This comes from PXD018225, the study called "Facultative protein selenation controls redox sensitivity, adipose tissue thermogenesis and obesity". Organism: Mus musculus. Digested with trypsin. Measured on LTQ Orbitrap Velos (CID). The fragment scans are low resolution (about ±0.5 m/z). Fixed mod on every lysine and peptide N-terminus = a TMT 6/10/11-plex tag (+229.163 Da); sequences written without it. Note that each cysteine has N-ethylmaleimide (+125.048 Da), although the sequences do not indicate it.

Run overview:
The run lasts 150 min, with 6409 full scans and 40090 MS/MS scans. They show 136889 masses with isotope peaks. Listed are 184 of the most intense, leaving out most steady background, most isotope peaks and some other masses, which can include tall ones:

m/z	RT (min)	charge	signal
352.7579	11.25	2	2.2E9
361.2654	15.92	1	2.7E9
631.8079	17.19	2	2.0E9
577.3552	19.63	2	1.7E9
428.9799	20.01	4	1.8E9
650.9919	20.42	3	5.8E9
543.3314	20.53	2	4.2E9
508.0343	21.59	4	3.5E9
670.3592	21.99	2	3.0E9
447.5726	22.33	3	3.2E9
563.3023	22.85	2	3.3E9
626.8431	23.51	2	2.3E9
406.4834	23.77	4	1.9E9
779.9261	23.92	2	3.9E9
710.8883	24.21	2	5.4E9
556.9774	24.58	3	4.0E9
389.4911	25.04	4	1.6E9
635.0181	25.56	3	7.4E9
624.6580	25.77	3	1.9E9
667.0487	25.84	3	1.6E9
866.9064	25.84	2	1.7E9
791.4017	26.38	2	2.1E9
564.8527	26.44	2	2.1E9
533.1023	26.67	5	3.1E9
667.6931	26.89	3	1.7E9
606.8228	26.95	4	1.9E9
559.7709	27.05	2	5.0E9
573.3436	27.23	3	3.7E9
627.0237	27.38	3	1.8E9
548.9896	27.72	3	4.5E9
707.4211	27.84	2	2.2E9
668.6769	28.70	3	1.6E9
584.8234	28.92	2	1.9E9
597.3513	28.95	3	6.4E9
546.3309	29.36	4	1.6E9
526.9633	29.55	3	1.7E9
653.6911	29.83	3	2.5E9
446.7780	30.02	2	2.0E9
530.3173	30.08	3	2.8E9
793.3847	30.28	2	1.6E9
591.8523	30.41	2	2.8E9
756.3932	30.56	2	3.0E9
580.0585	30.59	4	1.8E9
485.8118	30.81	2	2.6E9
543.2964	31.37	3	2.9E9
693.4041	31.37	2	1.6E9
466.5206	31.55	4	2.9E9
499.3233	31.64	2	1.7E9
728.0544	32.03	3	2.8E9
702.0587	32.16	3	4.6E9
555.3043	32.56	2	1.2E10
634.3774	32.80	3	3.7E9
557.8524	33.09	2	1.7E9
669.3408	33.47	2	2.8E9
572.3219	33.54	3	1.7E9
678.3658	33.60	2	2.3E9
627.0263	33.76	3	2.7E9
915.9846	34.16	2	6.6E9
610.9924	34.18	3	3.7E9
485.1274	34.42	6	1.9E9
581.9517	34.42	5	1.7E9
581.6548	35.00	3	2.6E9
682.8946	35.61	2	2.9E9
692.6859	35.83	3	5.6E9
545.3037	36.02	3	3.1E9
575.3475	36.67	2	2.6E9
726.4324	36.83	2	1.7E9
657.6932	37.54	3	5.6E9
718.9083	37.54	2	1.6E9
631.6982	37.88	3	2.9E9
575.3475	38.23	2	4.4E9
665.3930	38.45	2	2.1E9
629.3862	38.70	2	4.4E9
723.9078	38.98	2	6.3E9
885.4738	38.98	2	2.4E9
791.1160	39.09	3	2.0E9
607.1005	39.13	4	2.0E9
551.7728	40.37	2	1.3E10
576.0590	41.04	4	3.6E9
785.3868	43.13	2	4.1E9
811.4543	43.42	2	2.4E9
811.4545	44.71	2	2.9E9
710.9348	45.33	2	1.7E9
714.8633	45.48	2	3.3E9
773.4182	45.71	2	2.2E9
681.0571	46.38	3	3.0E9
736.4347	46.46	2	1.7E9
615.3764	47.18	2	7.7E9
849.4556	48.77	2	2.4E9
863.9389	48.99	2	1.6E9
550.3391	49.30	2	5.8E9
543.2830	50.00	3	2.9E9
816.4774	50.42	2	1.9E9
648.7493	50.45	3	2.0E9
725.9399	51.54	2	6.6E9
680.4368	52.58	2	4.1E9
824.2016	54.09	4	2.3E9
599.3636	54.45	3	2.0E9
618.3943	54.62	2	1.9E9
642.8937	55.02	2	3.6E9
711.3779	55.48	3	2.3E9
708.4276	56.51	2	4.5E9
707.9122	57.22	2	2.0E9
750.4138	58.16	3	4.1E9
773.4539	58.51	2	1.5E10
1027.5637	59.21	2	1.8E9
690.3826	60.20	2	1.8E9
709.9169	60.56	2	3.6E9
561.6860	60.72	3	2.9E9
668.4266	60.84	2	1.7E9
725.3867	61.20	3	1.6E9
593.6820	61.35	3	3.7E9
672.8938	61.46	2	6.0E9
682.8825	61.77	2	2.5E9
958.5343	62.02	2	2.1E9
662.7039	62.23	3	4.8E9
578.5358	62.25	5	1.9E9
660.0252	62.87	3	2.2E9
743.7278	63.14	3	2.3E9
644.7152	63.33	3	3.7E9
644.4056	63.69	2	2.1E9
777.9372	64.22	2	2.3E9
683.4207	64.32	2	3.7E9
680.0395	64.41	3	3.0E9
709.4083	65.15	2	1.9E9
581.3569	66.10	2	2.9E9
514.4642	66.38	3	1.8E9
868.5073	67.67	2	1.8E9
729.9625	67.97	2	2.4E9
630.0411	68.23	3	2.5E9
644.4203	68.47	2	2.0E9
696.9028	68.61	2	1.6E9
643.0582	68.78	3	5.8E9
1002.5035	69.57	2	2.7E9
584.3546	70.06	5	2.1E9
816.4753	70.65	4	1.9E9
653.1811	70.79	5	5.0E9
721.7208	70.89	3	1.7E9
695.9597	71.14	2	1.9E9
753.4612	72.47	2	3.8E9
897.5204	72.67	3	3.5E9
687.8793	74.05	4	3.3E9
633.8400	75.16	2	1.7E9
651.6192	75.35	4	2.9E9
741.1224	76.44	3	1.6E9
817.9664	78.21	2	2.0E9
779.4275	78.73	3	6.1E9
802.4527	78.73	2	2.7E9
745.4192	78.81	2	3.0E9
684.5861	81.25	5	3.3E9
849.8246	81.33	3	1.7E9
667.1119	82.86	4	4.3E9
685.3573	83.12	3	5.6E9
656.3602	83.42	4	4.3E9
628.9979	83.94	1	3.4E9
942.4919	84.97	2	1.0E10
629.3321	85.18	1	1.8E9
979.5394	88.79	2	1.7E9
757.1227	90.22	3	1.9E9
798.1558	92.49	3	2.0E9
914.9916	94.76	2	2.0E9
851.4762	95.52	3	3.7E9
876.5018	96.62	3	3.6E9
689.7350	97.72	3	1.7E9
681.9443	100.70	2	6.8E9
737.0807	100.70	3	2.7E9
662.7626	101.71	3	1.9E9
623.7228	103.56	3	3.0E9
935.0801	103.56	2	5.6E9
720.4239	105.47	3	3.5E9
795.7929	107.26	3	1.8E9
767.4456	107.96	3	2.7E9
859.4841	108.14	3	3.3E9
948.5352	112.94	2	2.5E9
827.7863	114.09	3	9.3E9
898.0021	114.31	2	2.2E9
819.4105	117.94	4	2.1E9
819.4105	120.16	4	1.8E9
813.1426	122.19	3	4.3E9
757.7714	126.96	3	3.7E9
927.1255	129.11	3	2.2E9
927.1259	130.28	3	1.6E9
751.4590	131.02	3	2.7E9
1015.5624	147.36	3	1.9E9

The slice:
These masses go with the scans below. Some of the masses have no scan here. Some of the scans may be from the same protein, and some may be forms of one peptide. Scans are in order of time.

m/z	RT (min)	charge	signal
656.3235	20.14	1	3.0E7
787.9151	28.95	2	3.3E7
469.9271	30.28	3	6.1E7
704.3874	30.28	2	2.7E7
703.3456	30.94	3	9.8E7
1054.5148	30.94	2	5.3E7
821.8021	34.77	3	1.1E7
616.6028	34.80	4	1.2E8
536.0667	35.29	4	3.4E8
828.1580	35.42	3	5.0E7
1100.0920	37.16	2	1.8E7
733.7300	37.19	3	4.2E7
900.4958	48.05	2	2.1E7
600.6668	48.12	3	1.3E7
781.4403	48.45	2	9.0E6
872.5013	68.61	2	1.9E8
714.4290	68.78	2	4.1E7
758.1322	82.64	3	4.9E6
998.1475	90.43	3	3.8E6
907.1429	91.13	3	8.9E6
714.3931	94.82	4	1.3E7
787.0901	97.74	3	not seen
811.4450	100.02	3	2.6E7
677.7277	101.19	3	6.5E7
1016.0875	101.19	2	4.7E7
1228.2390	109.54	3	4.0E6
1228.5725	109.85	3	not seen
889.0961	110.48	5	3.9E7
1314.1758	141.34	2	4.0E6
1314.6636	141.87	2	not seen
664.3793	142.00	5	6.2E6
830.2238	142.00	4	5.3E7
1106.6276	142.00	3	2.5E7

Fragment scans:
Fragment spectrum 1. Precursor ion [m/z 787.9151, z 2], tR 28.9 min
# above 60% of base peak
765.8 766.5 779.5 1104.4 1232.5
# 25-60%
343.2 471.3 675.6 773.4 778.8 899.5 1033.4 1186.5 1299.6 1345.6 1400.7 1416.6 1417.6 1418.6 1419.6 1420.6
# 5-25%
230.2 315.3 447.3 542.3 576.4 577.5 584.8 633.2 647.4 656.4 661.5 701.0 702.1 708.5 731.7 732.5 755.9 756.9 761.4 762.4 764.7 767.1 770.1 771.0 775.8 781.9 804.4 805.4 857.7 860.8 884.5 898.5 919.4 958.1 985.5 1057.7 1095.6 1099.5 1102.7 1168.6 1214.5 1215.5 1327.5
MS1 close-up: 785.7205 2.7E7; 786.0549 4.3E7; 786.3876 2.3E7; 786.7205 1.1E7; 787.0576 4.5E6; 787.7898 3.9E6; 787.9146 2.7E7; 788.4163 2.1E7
Ions assigned: 315.3 a1, 343.2 b1, 471.3 b2, 542.3 b3, 656.4 b4, 778.8 precursor-H2O++, 884.5 b5, 919.4 y7, 985.5 b6, 1033.4 y8, 1099.5 b7, 1104.4 y9, 1168.6 b8-H2O, 1186.5 b8, 1214.5 y10-H2O, 1215.5 y10-NH3, 1232.5 y10, 1299.6 b9, 1400.7 b10
Sequence: LQANCTNSITR
Confidence: confident

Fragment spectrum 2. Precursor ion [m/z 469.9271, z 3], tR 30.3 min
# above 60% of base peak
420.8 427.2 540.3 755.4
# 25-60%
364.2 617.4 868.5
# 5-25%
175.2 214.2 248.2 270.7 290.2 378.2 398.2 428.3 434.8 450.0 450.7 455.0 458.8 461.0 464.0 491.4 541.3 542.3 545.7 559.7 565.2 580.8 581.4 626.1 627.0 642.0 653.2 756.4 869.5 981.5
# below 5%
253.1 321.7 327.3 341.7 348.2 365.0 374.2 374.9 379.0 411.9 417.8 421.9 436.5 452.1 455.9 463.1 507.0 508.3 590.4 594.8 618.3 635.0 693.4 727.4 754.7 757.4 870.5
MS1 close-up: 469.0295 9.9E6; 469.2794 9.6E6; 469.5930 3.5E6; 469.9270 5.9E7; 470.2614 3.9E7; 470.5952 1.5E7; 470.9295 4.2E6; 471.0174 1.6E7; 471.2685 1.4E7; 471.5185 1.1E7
Ions assigned: 175.2 y1, 214.2 y3++, 270.7 y4++, 290.2 y2, 327.3 y5++, 378.2 b4++, 427.2 y3, 428.3 y3 isotope, 434.8 b5++, 464.0 precursor-H2O+++, 491.4 b6++, 540.3 y4, 541.3 y4 isotope, 559.7 b7++, 617.4 b8++, 755.4 b4, 756.4 b4 isotope, 868.5 b5, 869.5 b5 isotope, 981.5 b6
Sequence: CPSIILHDR
Confidence: confident

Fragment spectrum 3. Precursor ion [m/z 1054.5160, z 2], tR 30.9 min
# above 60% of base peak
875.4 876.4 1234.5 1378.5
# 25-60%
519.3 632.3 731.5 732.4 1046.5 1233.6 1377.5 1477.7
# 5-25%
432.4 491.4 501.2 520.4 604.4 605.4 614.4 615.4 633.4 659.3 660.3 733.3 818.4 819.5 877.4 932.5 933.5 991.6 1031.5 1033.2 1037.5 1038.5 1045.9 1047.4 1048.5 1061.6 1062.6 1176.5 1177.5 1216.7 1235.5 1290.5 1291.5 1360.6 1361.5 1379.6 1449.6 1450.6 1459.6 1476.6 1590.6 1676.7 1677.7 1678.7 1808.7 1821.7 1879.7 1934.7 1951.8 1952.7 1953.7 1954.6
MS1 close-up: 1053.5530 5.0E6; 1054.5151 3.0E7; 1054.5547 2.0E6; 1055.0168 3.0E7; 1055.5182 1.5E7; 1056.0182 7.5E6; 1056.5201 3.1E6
Ions assigned: 432.4 b2, 491.4 a3, 501.2 b3-H2O, 519.3 b3, 520.4 b3 isotope, 604.4 a4, 614.4 b4-H2O, 615.4 b4-H2O isotope, 632.3 b4, 633.4 b4 isotope, 659.3 y5, 660.3 y5 isotope, 731.5 b5, 732.4 b5 isotope, 818.4 b6, 819.5 b6 isotope, 875.4 y7, 932.5 b7, 933.5 b7 isotope, 1061.6 b8, 1176.5 y10, 1177.5 y10 isotope, 1233.6 b10, 1290.5 y11, 1360.6 y12-NH3, 1361.5 y12-NH3 isotope, 1377.5 y12, 1449.6 b12, 1459.6 y13-NH3, 1476.6 y13, 1676.7 y15
Sequence: AMSLVSNEGDSEQNEIR
Confidence: confident

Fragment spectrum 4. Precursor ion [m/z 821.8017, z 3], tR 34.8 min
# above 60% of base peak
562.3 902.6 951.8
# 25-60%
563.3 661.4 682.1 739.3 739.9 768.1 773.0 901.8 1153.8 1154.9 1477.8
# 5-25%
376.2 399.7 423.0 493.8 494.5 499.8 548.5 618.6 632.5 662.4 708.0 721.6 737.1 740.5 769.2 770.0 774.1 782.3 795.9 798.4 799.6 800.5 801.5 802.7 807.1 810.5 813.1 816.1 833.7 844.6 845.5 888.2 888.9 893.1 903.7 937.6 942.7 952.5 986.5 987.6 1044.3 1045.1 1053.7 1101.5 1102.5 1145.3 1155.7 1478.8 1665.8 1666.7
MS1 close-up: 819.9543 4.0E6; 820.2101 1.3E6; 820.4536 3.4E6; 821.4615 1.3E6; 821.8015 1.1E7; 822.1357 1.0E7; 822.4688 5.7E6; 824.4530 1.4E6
Ions assigned: 376.2 y1, 399.7 y4++, 423.0 b3++, 493.8 y6++, 499.8 b5++, 548.5 b6++, 562.3 y2, 563.3 y2 isotope, 632.5 b8++, 661.4 y3, 662.4 y3 isotope, 682.1 b9++, 739.9 b10++, 768.1 b11++, 773.0 y12-H2O++, 782.3 y12++, 798.4 y4, 801.5 y13-H2O++, 810.5 y13++, 816.1 precursor-H2O+++, 833.7 b12++, 844.6 b3, 845.5 b3 isotope, 893.1 b13-H2O++, 901.8 b13++, 942.7 b14-H2O++, 951.8 b14++, 986.5 y6, 1053.7 y15++, 1101.5 y7, 1102.5 y7 isotope, 1477.8 b10, 1478.8 b10 isotope, 1665.8 b12
Sequence: QKEGPPPAVDGMHVWK
Confidence: confident

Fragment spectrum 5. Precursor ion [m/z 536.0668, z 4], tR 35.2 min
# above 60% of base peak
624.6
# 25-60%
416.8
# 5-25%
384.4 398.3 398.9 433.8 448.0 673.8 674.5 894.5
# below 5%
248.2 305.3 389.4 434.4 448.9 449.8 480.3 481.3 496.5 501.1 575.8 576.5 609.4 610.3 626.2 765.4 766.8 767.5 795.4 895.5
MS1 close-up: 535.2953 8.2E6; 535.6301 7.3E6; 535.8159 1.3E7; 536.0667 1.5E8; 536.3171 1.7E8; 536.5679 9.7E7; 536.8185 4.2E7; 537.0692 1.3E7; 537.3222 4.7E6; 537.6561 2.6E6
Ions assigned: no assignments
Sequence: unknown

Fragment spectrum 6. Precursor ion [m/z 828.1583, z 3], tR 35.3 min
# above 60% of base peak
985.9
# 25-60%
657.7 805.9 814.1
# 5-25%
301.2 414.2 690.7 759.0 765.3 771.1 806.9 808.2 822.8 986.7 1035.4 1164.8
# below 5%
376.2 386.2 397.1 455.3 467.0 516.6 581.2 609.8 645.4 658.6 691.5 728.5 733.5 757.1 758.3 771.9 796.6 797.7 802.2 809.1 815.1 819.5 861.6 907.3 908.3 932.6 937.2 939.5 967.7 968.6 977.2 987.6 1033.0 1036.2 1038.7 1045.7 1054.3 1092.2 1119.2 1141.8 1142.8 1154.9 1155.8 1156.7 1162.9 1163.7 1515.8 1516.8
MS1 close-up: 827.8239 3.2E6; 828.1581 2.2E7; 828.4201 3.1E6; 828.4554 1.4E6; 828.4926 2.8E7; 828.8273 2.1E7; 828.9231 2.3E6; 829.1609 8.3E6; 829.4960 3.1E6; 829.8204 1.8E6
Ions assigned: no assignments
Sequence: unknown

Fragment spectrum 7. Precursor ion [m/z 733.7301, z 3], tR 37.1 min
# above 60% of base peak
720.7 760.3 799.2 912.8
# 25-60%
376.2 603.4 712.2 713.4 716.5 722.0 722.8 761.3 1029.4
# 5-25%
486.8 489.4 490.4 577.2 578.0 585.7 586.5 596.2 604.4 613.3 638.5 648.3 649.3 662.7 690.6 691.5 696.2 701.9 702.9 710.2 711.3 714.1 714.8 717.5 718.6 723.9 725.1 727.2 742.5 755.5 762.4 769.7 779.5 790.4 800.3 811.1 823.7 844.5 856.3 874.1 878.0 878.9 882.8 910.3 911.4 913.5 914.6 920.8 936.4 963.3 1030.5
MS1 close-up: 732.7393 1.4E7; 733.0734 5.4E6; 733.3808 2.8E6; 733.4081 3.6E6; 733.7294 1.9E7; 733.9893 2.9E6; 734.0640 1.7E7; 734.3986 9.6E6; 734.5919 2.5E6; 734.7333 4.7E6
Ions assigned: 376.2 y1, 486.8 y6++, 489.4 y2, 585.7 y8++, 603.4 y3, 604.4 y3 isotope, 716.5 y4, 717.5 y4 isotope, 720.7 y11++, 742.5 b12++, 760.3 b5, 761.3 b5 isotope, 799.2 b13++, 844.5 y5, 878.0 y14++, 912.8 b15++, 1029.4 b8, 1030.5 b8 isotope
Sequence: SQDEAPGDPTQQLNLK
Confidence: confident

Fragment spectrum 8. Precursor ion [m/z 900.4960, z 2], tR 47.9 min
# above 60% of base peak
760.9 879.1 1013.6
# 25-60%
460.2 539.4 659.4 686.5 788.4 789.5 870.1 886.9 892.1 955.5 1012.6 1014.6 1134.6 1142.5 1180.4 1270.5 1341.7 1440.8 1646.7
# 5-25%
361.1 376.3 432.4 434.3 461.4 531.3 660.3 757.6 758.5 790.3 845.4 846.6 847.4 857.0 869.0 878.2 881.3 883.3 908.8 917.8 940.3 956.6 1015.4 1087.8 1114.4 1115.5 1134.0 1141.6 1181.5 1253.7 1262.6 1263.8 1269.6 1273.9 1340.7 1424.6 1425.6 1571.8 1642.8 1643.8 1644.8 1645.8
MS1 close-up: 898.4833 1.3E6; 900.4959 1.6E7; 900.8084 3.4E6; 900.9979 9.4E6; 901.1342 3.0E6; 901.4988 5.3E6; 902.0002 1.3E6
Ions assigned: 361.1 b1, 376.3 y1, 432.4 a2, 460.2 b2, 531.3 b3, 539.4 y2, 659.4 b4, 686.5 y3, 757.6 y4, 758.5 y4 isotope, 788.4 b5, 789.5 b5 isotope, 845.4 b6, 955.5 y6, 1012.6 y7, 1114.4 b9, 1141.6 y8, 1269.6 y9, 1340.7 y10, 1424.6 b11
Sequence: MVAQEGPTAFYK
Confidence: confident

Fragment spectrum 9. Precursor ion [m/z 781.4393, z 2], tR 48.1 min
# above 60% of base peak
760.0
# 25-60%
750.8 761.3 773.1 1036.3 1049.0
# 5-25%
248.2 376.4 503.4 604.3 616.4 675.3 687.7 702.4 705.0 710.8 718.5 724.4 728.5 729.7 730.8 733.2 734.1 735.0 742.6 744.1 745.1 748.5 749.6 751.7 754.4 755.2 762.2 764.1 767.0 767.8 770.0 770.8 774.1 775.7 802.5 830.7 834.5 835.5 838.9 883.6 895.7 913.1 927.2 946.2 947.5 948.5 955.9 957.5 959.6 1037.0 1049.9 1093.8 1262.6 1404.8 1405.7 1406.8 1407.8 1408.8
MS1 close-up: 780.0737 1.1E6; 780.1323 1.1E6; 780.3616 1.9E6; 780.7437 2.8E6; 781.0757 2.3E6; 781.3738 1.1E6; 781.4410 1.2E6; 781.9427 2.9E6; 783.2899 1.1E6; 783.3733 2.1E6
Ions assigned: 376.4 y1, 604.3 y2, 728.5 b5, 733.2 y3, 834.5 y4, 947.5 y5
Sequence: ASNILTECK
Confidence: probable

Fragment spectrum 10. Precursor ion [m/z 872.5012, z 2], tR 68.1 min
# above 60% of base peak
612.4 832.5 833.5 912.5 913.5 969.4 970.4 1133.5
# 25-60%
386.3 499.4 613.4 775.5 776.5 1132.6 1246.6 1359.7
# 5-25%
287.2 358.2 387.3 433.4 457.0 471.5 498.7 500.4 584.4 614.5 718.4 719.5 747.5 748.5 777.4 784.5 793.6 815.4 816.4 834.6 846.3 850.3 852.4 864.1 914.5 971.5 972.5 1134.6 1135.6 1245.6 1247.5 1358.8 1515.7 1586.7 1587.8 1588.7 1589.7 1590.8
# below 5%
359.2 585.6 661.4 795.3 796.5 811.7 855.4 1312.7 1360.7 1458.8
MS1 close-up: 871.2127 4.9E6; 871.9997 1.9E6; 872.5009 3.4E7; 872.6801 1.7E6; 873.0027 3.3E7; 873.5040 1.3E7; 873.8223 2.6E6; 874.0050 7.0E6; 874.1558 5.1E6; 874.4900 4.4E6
Ions assigned: 287.2 b1, 358.2 a2 or y1-H2O, 386.3 b2, 387.3 b2 isotope, 433.4 y2, 457.0 y6++, 471.5 a3, 499.4 b3, 500.4 b3 isotope, 584.4 a4, 612.4 b4, 661.4 y3, 718.4 y4, 747.5 a5, 775.5 b5, 815.4 y5, 832.5 b6, 912.5 y6, 969.4 y7, 1132.6 y8, 1245.6 y9, 1358.8 y10
Sequence: GVLLYGPPGCGK
Confidence: confident

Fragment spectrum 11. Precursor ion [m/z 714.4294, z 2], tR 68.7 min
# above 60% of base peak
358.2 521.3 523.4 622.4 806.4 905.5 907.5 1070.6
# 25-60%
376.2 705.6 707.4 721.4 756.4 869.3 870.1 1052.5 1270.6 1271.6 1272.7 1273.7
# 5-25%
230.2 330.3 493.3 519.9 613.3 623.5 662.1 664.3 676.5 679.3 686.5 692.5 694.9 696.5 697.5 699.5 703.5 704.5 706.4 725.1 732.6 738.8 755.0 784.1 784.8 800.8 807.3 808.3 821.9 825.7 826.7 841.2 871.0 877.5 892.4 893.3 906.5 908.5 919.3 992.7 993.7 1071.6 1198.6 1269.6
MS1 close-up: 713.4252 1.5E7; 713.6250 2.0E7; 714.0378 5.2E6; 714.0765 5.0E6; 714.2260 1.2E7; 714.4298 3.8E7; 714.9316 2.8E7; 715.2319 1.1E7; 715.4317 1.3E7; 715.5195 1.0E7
Ions assigned: 330.3 a1, 358.2 b1, 376.2 y1, 493.3 a2, 521.3 b2, 523.4 y2, 622.4 y3, 623.5 y3 isotope, 679.3 a3, 703.5 y4-H2O, 705.6 precursor-H2O++, 707.4 b3, 721.4 y4, 806.4 b4, 807.3 b4 isotope, 877.5 a5, 905.5 b5, 906.5 b5 isotope, 907.5 y5, 908.5 y5 isotope, 1052.5 b6, 1070.6 y6, 1071.6 y6 isotope
Sequence: QYWVVFK
Confidence: confident

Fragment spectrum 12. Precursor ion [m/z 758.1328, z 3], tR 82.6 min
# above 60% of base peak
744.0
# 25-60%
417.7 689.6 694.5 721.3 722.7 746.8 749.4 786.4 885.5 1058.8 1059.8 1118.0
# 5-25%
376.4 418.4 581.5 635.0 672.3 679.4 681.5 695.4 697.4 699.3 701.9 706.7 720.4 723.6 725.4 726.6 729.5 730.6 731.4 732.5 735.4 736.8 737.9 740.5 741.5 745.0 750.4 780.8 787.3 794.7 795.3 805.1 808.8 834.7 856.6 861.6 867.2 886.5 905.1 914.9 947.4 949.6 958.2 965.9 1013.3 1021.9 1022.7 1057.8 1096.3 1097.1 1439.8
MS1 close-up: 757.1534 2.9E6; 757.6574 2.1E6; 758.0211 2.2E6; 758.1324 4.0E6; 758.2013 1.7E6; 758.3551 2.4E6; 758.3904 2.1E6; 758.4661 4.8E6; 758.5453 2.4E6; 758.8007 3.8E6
Ions assigned: 376.4 y1, 417.7 y3++, 581.5 y6++, 694.5 y8++, 744.0 y9++, 786.4 b5, 787.3 b5 isotope, 834.7 y3, 885.5 b6, 886.5 b6 isotope, 949.6 y4, 965.9 y13++
Sequence: LSLQDVPELVDTKK
Confidence: confident

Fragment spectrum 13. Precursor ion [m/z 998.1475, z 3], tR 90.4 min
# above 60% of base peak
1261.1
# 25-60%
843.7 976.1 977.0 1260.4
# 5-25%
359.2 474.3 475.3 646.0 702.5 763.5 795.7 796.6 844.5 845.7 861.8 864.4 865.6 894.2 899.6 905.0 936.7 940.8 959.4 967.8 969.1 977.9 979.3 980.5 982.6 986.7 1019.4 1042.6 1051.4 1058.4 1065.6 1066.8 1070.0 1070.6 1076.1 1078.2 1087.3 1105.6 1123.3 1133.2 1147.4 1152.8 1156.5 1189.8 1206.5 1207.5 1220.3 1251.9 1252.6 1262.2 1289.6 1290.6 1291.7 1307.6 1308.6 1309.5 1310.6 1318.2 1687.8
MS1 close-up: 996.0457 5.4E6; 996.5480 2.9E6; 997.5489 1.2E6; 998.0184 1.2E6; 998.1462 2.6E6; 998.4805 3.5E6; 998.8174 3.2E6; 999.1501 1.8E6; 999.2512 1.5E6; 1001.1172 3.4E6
Ions assigned: 359.2 y3, 474.3 y4, 475.3 y4 isotope, 702.5 y12++, 795.7 b13++, 843.7 y15++ or b14-H2O++, 864.4 y7, 894.2 y16++, 959.4 y17++ or y8-H2O, 1105.6 y9, 1206.5 b9, 1260.4 b21++, 1289.6 y11 or b10-H2O, 1307.6 b10, 1308.6 b22-H2O++, 1318.2 y23++
Sequence: GAVFEGCGMTPNANPSQIYNIDPSR
Confidence: probable

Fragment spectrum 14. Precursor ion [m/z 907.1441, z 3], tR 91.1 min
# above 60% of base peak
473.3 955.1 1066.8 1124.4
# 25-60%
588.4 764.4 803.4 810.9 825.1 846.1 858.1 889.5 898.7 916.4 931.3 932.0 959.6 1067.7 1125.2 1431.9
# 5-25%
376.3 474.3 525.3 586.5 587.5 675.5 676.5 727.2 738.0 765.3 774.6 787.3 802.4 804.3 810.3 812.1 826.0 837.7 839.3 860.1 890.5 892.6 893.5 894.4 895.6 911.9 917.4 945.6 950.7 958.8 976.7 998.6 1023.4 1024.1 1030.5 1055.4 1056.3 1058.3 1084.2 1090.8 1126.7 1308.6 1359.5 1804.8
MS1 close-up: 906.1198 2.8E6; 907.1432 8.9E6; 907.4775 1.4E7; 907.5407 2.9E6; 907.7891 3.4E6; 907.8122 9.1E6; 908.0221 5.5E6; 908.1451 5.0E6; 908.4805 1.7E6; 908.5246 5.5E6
Ions assigned: 376.3 y1, 473.3 y2, 474.3 y2 isotope, 586.5 b4, 588.4 y3, 675.5 y4, 676.5 y4 isotope, 774.6 b6, 803.4 y5, 804.3 y5 isotope, 810.3 b13++, 846.1 b14++, 889.5 b7, 890.5 b7 isotope, 893.5 b15-H2O++, 916.4 y14++ or y6, 1024.1 y16++, 1066.8 b18++, 1124.4 b19++
Sequence: AVSVSTDPSGCNFAILQSDPK
Confidence: confident

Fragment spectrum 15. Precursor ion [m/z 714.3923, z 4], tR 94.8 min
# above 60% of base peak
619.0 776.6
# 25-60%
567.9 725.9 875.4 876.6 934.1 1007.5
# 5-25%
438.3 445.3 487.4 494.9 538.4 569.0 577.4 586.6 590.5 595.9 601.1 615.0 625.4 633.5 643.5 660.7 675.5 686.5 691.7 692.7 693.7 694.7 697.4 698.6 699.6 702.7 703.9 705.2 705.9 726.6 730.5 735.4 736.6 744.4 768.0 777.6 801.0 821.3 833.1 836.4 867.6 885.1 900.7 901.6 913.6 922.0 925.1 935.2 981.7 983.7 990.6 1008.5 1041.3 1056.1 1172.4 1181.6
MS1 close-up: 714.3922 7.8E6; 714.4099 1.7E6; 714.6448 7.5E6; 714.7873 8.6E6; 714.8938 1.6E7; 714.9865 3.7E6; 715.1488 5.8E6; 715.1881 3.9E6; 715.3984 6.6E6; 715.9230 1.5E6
Ions assigned: 445.3 b3, 619.0 y8++, 643.5 b11-H2O++, 675.5 y9++, 702.7 b12++, 725.9 y10++, 744.4 b6, 776.6 y11++, 801.0 b14-H2O++, 833.1 y12++, 867.6 y13-H2O++, 875.4 b7, 876.6 y13++, 934.1 y14++, 990.6 y15++, 1056.1 y16++, 1172.4 b10-H2O
Sequence: GSAPSDMLDSLTTIPELKDHLR
Confidence: probable

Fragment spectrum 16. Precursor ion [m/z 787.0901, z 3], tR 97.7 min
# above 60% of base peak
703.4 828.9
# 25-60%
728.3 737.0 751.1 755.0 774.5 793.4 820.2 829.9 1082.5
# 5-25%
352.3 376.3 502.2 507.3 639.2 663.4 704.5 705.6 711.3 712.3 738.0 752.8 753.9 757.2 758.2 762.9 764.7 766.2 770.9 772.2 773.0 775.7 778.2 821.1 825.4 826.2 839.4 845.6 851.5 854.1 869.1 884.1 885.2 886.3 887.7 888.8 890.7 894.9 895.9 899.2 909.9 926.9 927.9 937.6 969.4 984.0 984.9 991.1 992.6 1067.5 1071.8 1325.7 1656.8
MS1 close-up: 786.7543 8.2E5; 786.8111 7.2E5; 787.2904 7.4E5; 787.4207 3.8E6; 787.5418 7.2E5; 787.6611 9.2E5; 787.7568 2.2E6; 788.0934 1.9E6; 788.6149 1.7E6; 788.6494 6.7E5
Ions assigned: 376.3 y1, 507.3 y2, 639.2 y9++, 663.4 b10++, 703.4 y4, 704.5 y4 isotope, 728.3 b11-H2O++, 737.0 b11++, 774.5 y5, 775.7 y5 isotope, 793.4 b12++, 820.2 y12++ or b13-H2O++, 828.9 b13++, 887.7 y6, 926.9 b15++, 969.4 b7, 992.6 b16++ or y15-H2O++, 1082.5 b8, 1325.7 b10, 1656.8 b13
Sequence: AGFSETFLNEM(+15.99)IAPVMK
Confidence: confident

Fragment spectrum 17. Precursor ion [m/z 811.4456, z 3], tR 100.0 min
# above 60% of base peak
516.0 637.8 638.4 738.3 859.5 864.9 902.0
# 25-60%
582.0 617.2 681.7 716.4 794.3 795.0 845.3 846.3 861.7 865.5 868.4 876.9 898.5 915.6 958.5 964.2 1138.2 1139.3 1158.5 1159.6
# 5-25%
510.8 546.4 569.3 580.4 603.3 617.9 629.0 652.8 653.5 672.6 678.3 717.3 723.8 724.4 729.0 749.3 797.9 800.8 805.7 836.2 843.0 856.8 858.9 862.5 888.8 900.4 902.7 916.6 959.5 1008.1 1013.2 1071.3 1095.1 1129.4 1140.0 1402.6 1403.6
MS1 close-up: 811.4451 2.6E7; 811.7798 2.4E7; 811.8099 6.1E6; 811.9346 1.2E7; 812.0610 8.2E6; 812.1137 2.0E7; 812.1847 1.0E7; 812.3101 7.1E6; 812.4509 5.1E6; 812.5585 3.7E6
Ions assigned: 516.0 b6++, 580.4 b7++, 603.3 y4, 637.8 b8++ or y10++, 681.7 b9++, 716.4 y5, 717.3 y5 isotope, 729.0 b10-H2O++, 738.3 b10++, 794.3 b11++, 805.7 precursor-H2O+++, 845.3 y6, 858.9 b12++, 898.5 b5-NH3, 915.6 b13++ or b5, 958.5 y7, 959.5 y7 isotope, 1129.4 b16++, 1158.5 y9, 1159.6 b7, 1402.6 y11, 1403.6 y11 isotope
Sequence: KGLGTDEDSLIEIICSR
Confidence: confident

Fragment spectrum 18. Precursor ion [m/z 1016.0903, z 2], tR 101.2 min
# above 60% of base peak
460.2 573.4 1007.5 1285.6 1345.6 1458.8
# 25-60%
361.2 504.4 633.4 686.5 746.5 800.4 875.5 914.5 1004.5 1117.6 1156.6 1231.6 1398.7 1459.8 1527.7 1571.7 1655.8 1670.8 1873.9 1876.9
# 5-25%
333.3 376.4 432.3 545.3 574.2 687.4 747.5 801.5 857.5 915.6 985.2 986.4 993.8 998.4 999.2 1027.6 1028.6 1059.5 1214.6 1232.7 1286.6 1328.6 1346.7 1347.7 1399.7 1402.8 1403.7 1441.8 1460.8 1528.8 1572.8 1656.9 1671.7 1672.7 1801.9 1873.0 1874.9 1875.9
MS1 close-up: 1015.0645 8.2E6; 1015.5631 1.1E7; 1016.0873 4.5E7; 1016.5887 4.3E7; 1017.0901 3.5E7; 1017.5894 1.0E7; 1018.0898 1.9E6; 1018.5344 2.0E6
Ions assigned: 333.3 a1, 361.2 b1, 376.4 y1, 432.3 a2, 460.2 b2, 504.4 y2, 545.3 a3, 573.4 b3, 574.2 b3 isotope, 633.4 y3, 686.5 b4, 687.4 b4 isotope, 746.5 y4, 747.5 y4 isotope, 800.4 b5, 801.5 b5 isotope, 857.5 y5-H2O, 875.5 y5, 914.5 b6, 915.6 b6 isotope, 1004.5 y6, 1007.5 precursor-H2O++, 1027.6 b7, 1028.6 b7 isotope, 1117.6 y7, 1156.6 b8, 1214.6 y8-NH3, 1231.6 y8, 1232.7 y8 isotope, 1285.6 b9, 1286.6 b9 isotope, 1328.6 y9-NH3, 1345.6 y9, 1346.7 y9 isotope, 1398.7 b10, 1399.7 b10 isotope, 1441.8 y10-NH3, 1458.8 y10, 1459.8 y10 isotope, 1527.7 b11, 1528.8 b11 isotope, 1571.7 y11, 1572.8 y11 isotope, 1655.8 b12, 1656.9 b12 isotope, 1670.8 y12, 1671.7 y12 isotope
Sequence: MVILNNLEELEQK
Confidence: confident

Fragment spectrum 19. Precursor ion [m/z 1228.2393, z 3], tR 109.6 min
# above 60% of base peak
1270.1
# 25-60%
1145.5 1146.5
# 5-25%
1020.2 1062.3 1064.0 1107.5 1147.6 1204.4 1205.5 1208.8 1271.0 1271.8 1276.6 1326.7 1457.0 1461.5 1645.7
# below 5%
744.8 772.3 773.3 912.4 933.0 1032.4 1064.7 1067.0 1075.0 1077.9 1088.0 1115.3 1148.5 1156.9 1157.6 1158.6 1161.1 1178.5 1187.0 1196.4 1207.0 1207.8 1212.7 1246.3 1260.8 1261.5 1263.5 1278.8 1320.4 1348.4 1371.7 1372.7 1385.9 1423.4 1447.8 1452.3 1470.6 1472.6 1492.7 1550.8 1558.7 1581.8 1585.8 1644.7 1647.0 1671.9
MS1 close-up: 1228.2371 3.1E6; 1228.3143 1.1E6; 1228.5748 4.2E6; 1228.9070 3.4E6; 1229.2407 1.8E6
Ions assigned: 772.3 b4, 1020.2 y15++, 1032.4 b6, 1062.3 y6, 1107.5 y17++, 1145.5 b7, 1204.4 b19++, 1276.6 y8, 1371.7 b9, 1423.4 y9, 1470.6 b10, 1644.7 b12
Sequence: NCEAPYIPEVSSPTDTSNFDVDDDCLK
Confidence: probable

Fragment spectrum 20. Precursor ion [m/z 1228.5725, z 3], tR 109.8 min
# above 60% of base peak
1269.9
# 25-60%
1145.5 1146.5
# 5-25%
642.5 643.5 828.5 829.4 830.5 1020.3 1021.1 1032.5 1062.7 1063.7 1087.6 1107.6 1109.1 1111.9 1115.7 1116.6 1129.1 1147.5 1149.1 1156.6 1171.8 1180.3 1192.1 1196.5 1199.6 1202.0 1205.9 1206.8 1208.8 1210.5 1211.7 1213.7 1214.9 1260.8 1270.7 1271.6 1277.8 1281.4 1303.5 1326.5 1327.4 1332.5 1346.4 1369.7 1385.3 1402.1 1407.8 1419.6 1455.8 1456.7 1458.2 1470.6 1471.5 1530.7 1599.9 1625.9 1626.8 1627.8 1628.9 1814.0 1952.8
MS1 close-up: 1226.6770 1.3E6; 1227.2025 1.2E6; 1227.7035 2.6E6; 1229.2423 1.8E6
Ions assigned: 1020.3 y15++, 1032.5 b6, 1063.7 y16++, 1145.5 b7, 1146.5 b7 isotope, 1156.6 y18++, 1260.8 y20-H2O++, 1269.9 y20++, 1326.5 y21++, 1407.8 y22++, 1470.6 b10, 1626.8 b12-H2O, 1627.8 b12-NH3, 1628.9 b12-NH3 isotope
Sequence: NCEAPYIPEVSSPTDTSNFDVDDDCLK selected as M+1
Confidence: likely
Also possible: NCEAPYIPEVSSPTDTSN(+0.98)FDVDDDCLK - unlikely
The 1 Da shift has two readings: isotope or deamidation.

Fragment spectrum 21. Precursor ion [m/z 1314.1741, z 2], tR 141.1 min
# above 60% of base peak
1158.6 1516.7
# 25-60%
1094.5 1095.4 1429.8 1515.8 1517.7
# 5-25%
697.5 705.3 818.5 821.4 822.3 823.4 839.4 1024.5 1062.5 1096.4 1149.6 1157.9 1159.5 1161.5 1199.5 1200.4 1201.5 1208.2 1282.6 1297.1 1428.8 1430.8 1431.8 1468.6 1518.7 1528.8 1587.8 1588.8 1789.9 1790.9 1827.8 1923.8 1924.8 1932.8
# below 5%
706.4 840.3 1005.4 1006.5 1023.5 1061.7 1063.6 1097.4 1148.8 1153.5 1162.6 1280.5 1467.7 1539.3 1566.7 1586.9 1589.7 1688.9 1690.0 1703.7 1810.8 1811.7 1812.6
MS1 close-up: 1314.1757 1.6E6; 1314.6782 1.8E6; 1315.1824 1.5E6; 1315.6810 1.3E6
Ions assigned: 697.5 y4, 1061.7 b7, 1199.5 b9-H2O, 1200.4 b9-NH3, 1201.5 b9-NH3 isotope, 1467.7 y11, 1566.7 y12
Sequence: NSEQIMEVGEELINDYASK
Confidence: possible
Also possible: LYVVNPLMDSSRTRSPPSDTY - unlikely
The evidence is split between these peptides.

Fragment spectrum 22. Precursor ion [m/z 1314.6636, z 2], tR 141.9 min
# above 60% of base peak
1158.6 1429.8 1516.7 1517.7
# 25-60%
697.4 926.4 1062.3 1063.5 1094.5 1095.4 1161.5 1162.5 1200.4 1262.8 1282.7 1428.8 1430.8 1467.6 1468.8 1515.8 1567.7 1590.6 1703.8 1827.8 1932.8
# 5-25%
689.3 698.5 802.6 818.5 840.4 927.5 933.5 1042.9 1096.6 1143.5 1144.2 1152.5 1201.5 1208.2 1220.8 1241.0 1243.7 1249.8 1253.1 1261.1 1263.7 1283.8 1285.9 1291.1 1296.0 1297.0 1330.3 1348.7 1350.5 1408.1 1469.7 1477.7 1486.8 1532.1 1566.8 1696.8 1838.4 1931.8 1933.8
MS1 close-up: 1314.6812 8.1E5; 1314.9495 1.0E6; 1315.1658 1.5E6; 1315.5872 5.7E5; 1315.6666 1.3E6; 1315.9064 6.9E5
Ions assigned: 689.3 b4, 697.4 y4, 698.5 y4 isotope, 926.4 y6, 927.5 y6 isotope, 933.5 b6, 1062.3 b7, 1063.5 b7 isotope, 1143.5 b8-H2O, 1152.5 y8, 1161.5 b8, 1467.6 y11, 1468.8 y11 isotope, 1566.8 y12, 1931.8 b15
Sequence: NSEQ(+0.98)IMEVGEELINDYASK
Confidence: possible
Also possible: N(+0.98)SEQIMEVGEELINDYASK - unlikely
The fragments leave the site open.

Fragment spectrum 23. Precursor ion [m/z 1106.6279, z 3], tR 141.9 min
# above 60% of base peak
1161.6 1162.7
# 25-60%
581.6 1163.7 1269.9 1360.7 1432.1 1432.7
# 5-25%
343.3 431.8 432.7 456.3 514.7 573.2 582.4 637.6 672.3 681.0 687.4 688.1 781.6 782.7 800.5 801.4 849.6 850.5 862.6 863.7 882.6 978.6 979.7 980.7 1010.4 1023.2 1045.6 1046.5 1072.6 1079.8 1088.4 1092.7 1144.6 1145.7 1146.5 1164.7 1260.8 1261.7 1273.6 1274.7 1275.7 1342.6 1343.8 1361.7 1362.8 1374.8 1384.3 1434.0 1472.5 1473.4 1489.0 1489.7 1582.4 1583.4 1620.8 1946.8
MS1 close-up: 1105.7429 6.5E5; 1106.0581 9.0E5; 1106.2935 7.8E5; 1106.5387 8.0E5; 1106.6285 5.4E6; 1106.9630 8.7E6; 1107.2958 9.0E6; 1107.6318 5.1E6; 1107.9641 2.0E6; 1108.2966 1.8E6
Ions assigned: 343.3 b1, 431.8 y3++, 456.3 b2, 581.6 y6++, 681.0 b10++, 687.4 y8++, 781.6 b5, 782.7 b5 isotope, 800.5 b13++, 862.6 y3, 882.6 b6, 1023.2 y15++, 1045.6 b7, 1046.5 b7 isotope, 1144.6 b8, 1145.7 b8 isotope, 1161.6 y6, 1162.7 y6 isotope, 1260.8 y7, 1261.7 y7 isotope, 1273.6 b9, 1360.7 b10, 1361.7 b10 isotope, 1432.1 y22++
Sequence: LLPLDTYVESPAAVMDLVPSDKEK
Confidence: confident

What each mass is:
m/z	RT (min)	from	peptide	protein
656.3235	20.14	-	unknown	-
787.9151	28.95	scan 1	LQANCTNSITR	Tmem120a
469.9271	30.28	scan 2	CPSIILHDR	Pcyox1
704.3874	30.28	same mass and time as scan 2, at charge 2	CPSIILHDR	Pcyox1
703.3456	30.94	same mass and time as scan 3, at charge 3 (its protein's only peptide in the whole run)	AMSLVSNEGDSEQNEIR	Itpr2 (rests on one peptide)
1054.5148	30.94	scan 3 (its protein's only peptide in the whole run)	AMSLVSNEGDSEQNEIR	Itpr2 (rests on one peptide)
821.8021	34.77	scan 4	QKEGPPPAVDGMHVWK	Pcyox1
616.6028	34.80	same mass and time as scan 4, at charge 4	QKEGPPPAVDGMHVWK	Pcyox1
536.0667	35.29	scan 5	unknown	-
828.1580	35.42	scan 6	unknown	-
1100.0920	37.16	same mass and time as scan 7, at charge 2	SQDEAPGDPTQQLNLK	Fermt3
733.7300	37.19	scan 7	SQDEAPGDPTQQLNLK	Fermt3
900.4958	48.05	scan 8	MVAQEGPTAFYK	Ucp3
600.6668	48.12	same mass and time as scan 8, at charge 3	MVAQEGPTAFYK	Ucp3
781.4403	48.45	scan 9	ASNILTECK	Cdc42bpa
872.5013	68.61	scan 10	GVLLYGPPGCGK	Atad1
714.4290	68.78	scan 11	QYWVVFK	Fermt3
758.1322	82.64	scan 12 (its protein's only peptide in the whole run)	LSLQDVPELVDTKK	Rflnb (rests on one peptide)
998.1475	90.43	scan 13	GAVFEGCGMTPNANPSQIYNIDPSR	Sars2
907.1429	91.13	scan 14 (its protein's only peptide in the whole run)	AVSVSTDPSGCNFAILQSDPK	Ibtk (rests on one peptide)
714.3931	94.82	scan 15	GSAPSDMLDSLTTIPELKDHLR	Fermt3
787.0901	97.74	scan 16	AGFSETFLNEM(+15.99)IAPVMK	Pcyox1
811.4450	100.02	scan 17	KGLGTDEDSLIEIICSR	Anxa2
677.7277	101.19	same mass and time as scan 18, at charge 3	MVILNNLEELEQK	Phldb2
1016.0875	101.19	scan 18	MVILNNLEELEQK	Phldb2
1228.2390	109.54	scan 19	NCEAPYIPEVSSPTDTSNFDVDDDCLK	Cdc42bpa
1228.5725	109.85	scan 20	NCEAPYIPEVSSPTDTSNFDVDDDCLK selected as M+1 (uncertain)	Cdc42bpa
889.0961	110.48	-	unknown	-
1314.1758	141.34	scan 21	NSEQIMEVGEELINDYASK (uncertain)	Emc2, if the peptide is right
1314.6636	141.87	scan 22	NSEQ(+0.98)IMEVGEELINDYASK (only a guess)	Emc2, if the peptide is right
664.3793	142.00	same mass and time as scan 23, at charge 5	LLPLDTYVESPAAVMDLVPSDKEK	Fuom
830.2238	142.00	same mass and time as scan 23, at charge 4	LLPLDTYVESPAAVMDLVPSDKEK	Fuom
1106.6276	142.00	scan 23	LLPLDTYVESPAAVMDLVPSDKEK	Fuom

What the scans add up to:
- Scans 2, 4 and 16: 3 peptides of Prenylcysteine oxidase 1 (Pcyox1, Q9CQF9). These scans cover residues 206-222, 391-406 and 445-453 of its 505 residues.
- Scans 7, 11 and 15: 3 peptides of Fermitin family homolog 3 (Fermt3, Q8K1B8). These scans cover residues 336-357, 371-377 and 386-401 of its 665 residues.
- Scans 9, 19 and 20: 2 peptides of Serine/threonine-protein kinase MRCK alpha (Cdc42bpa, Q3UU96). These scans cover residues 353-379 and 905-913 of its 1719 residues.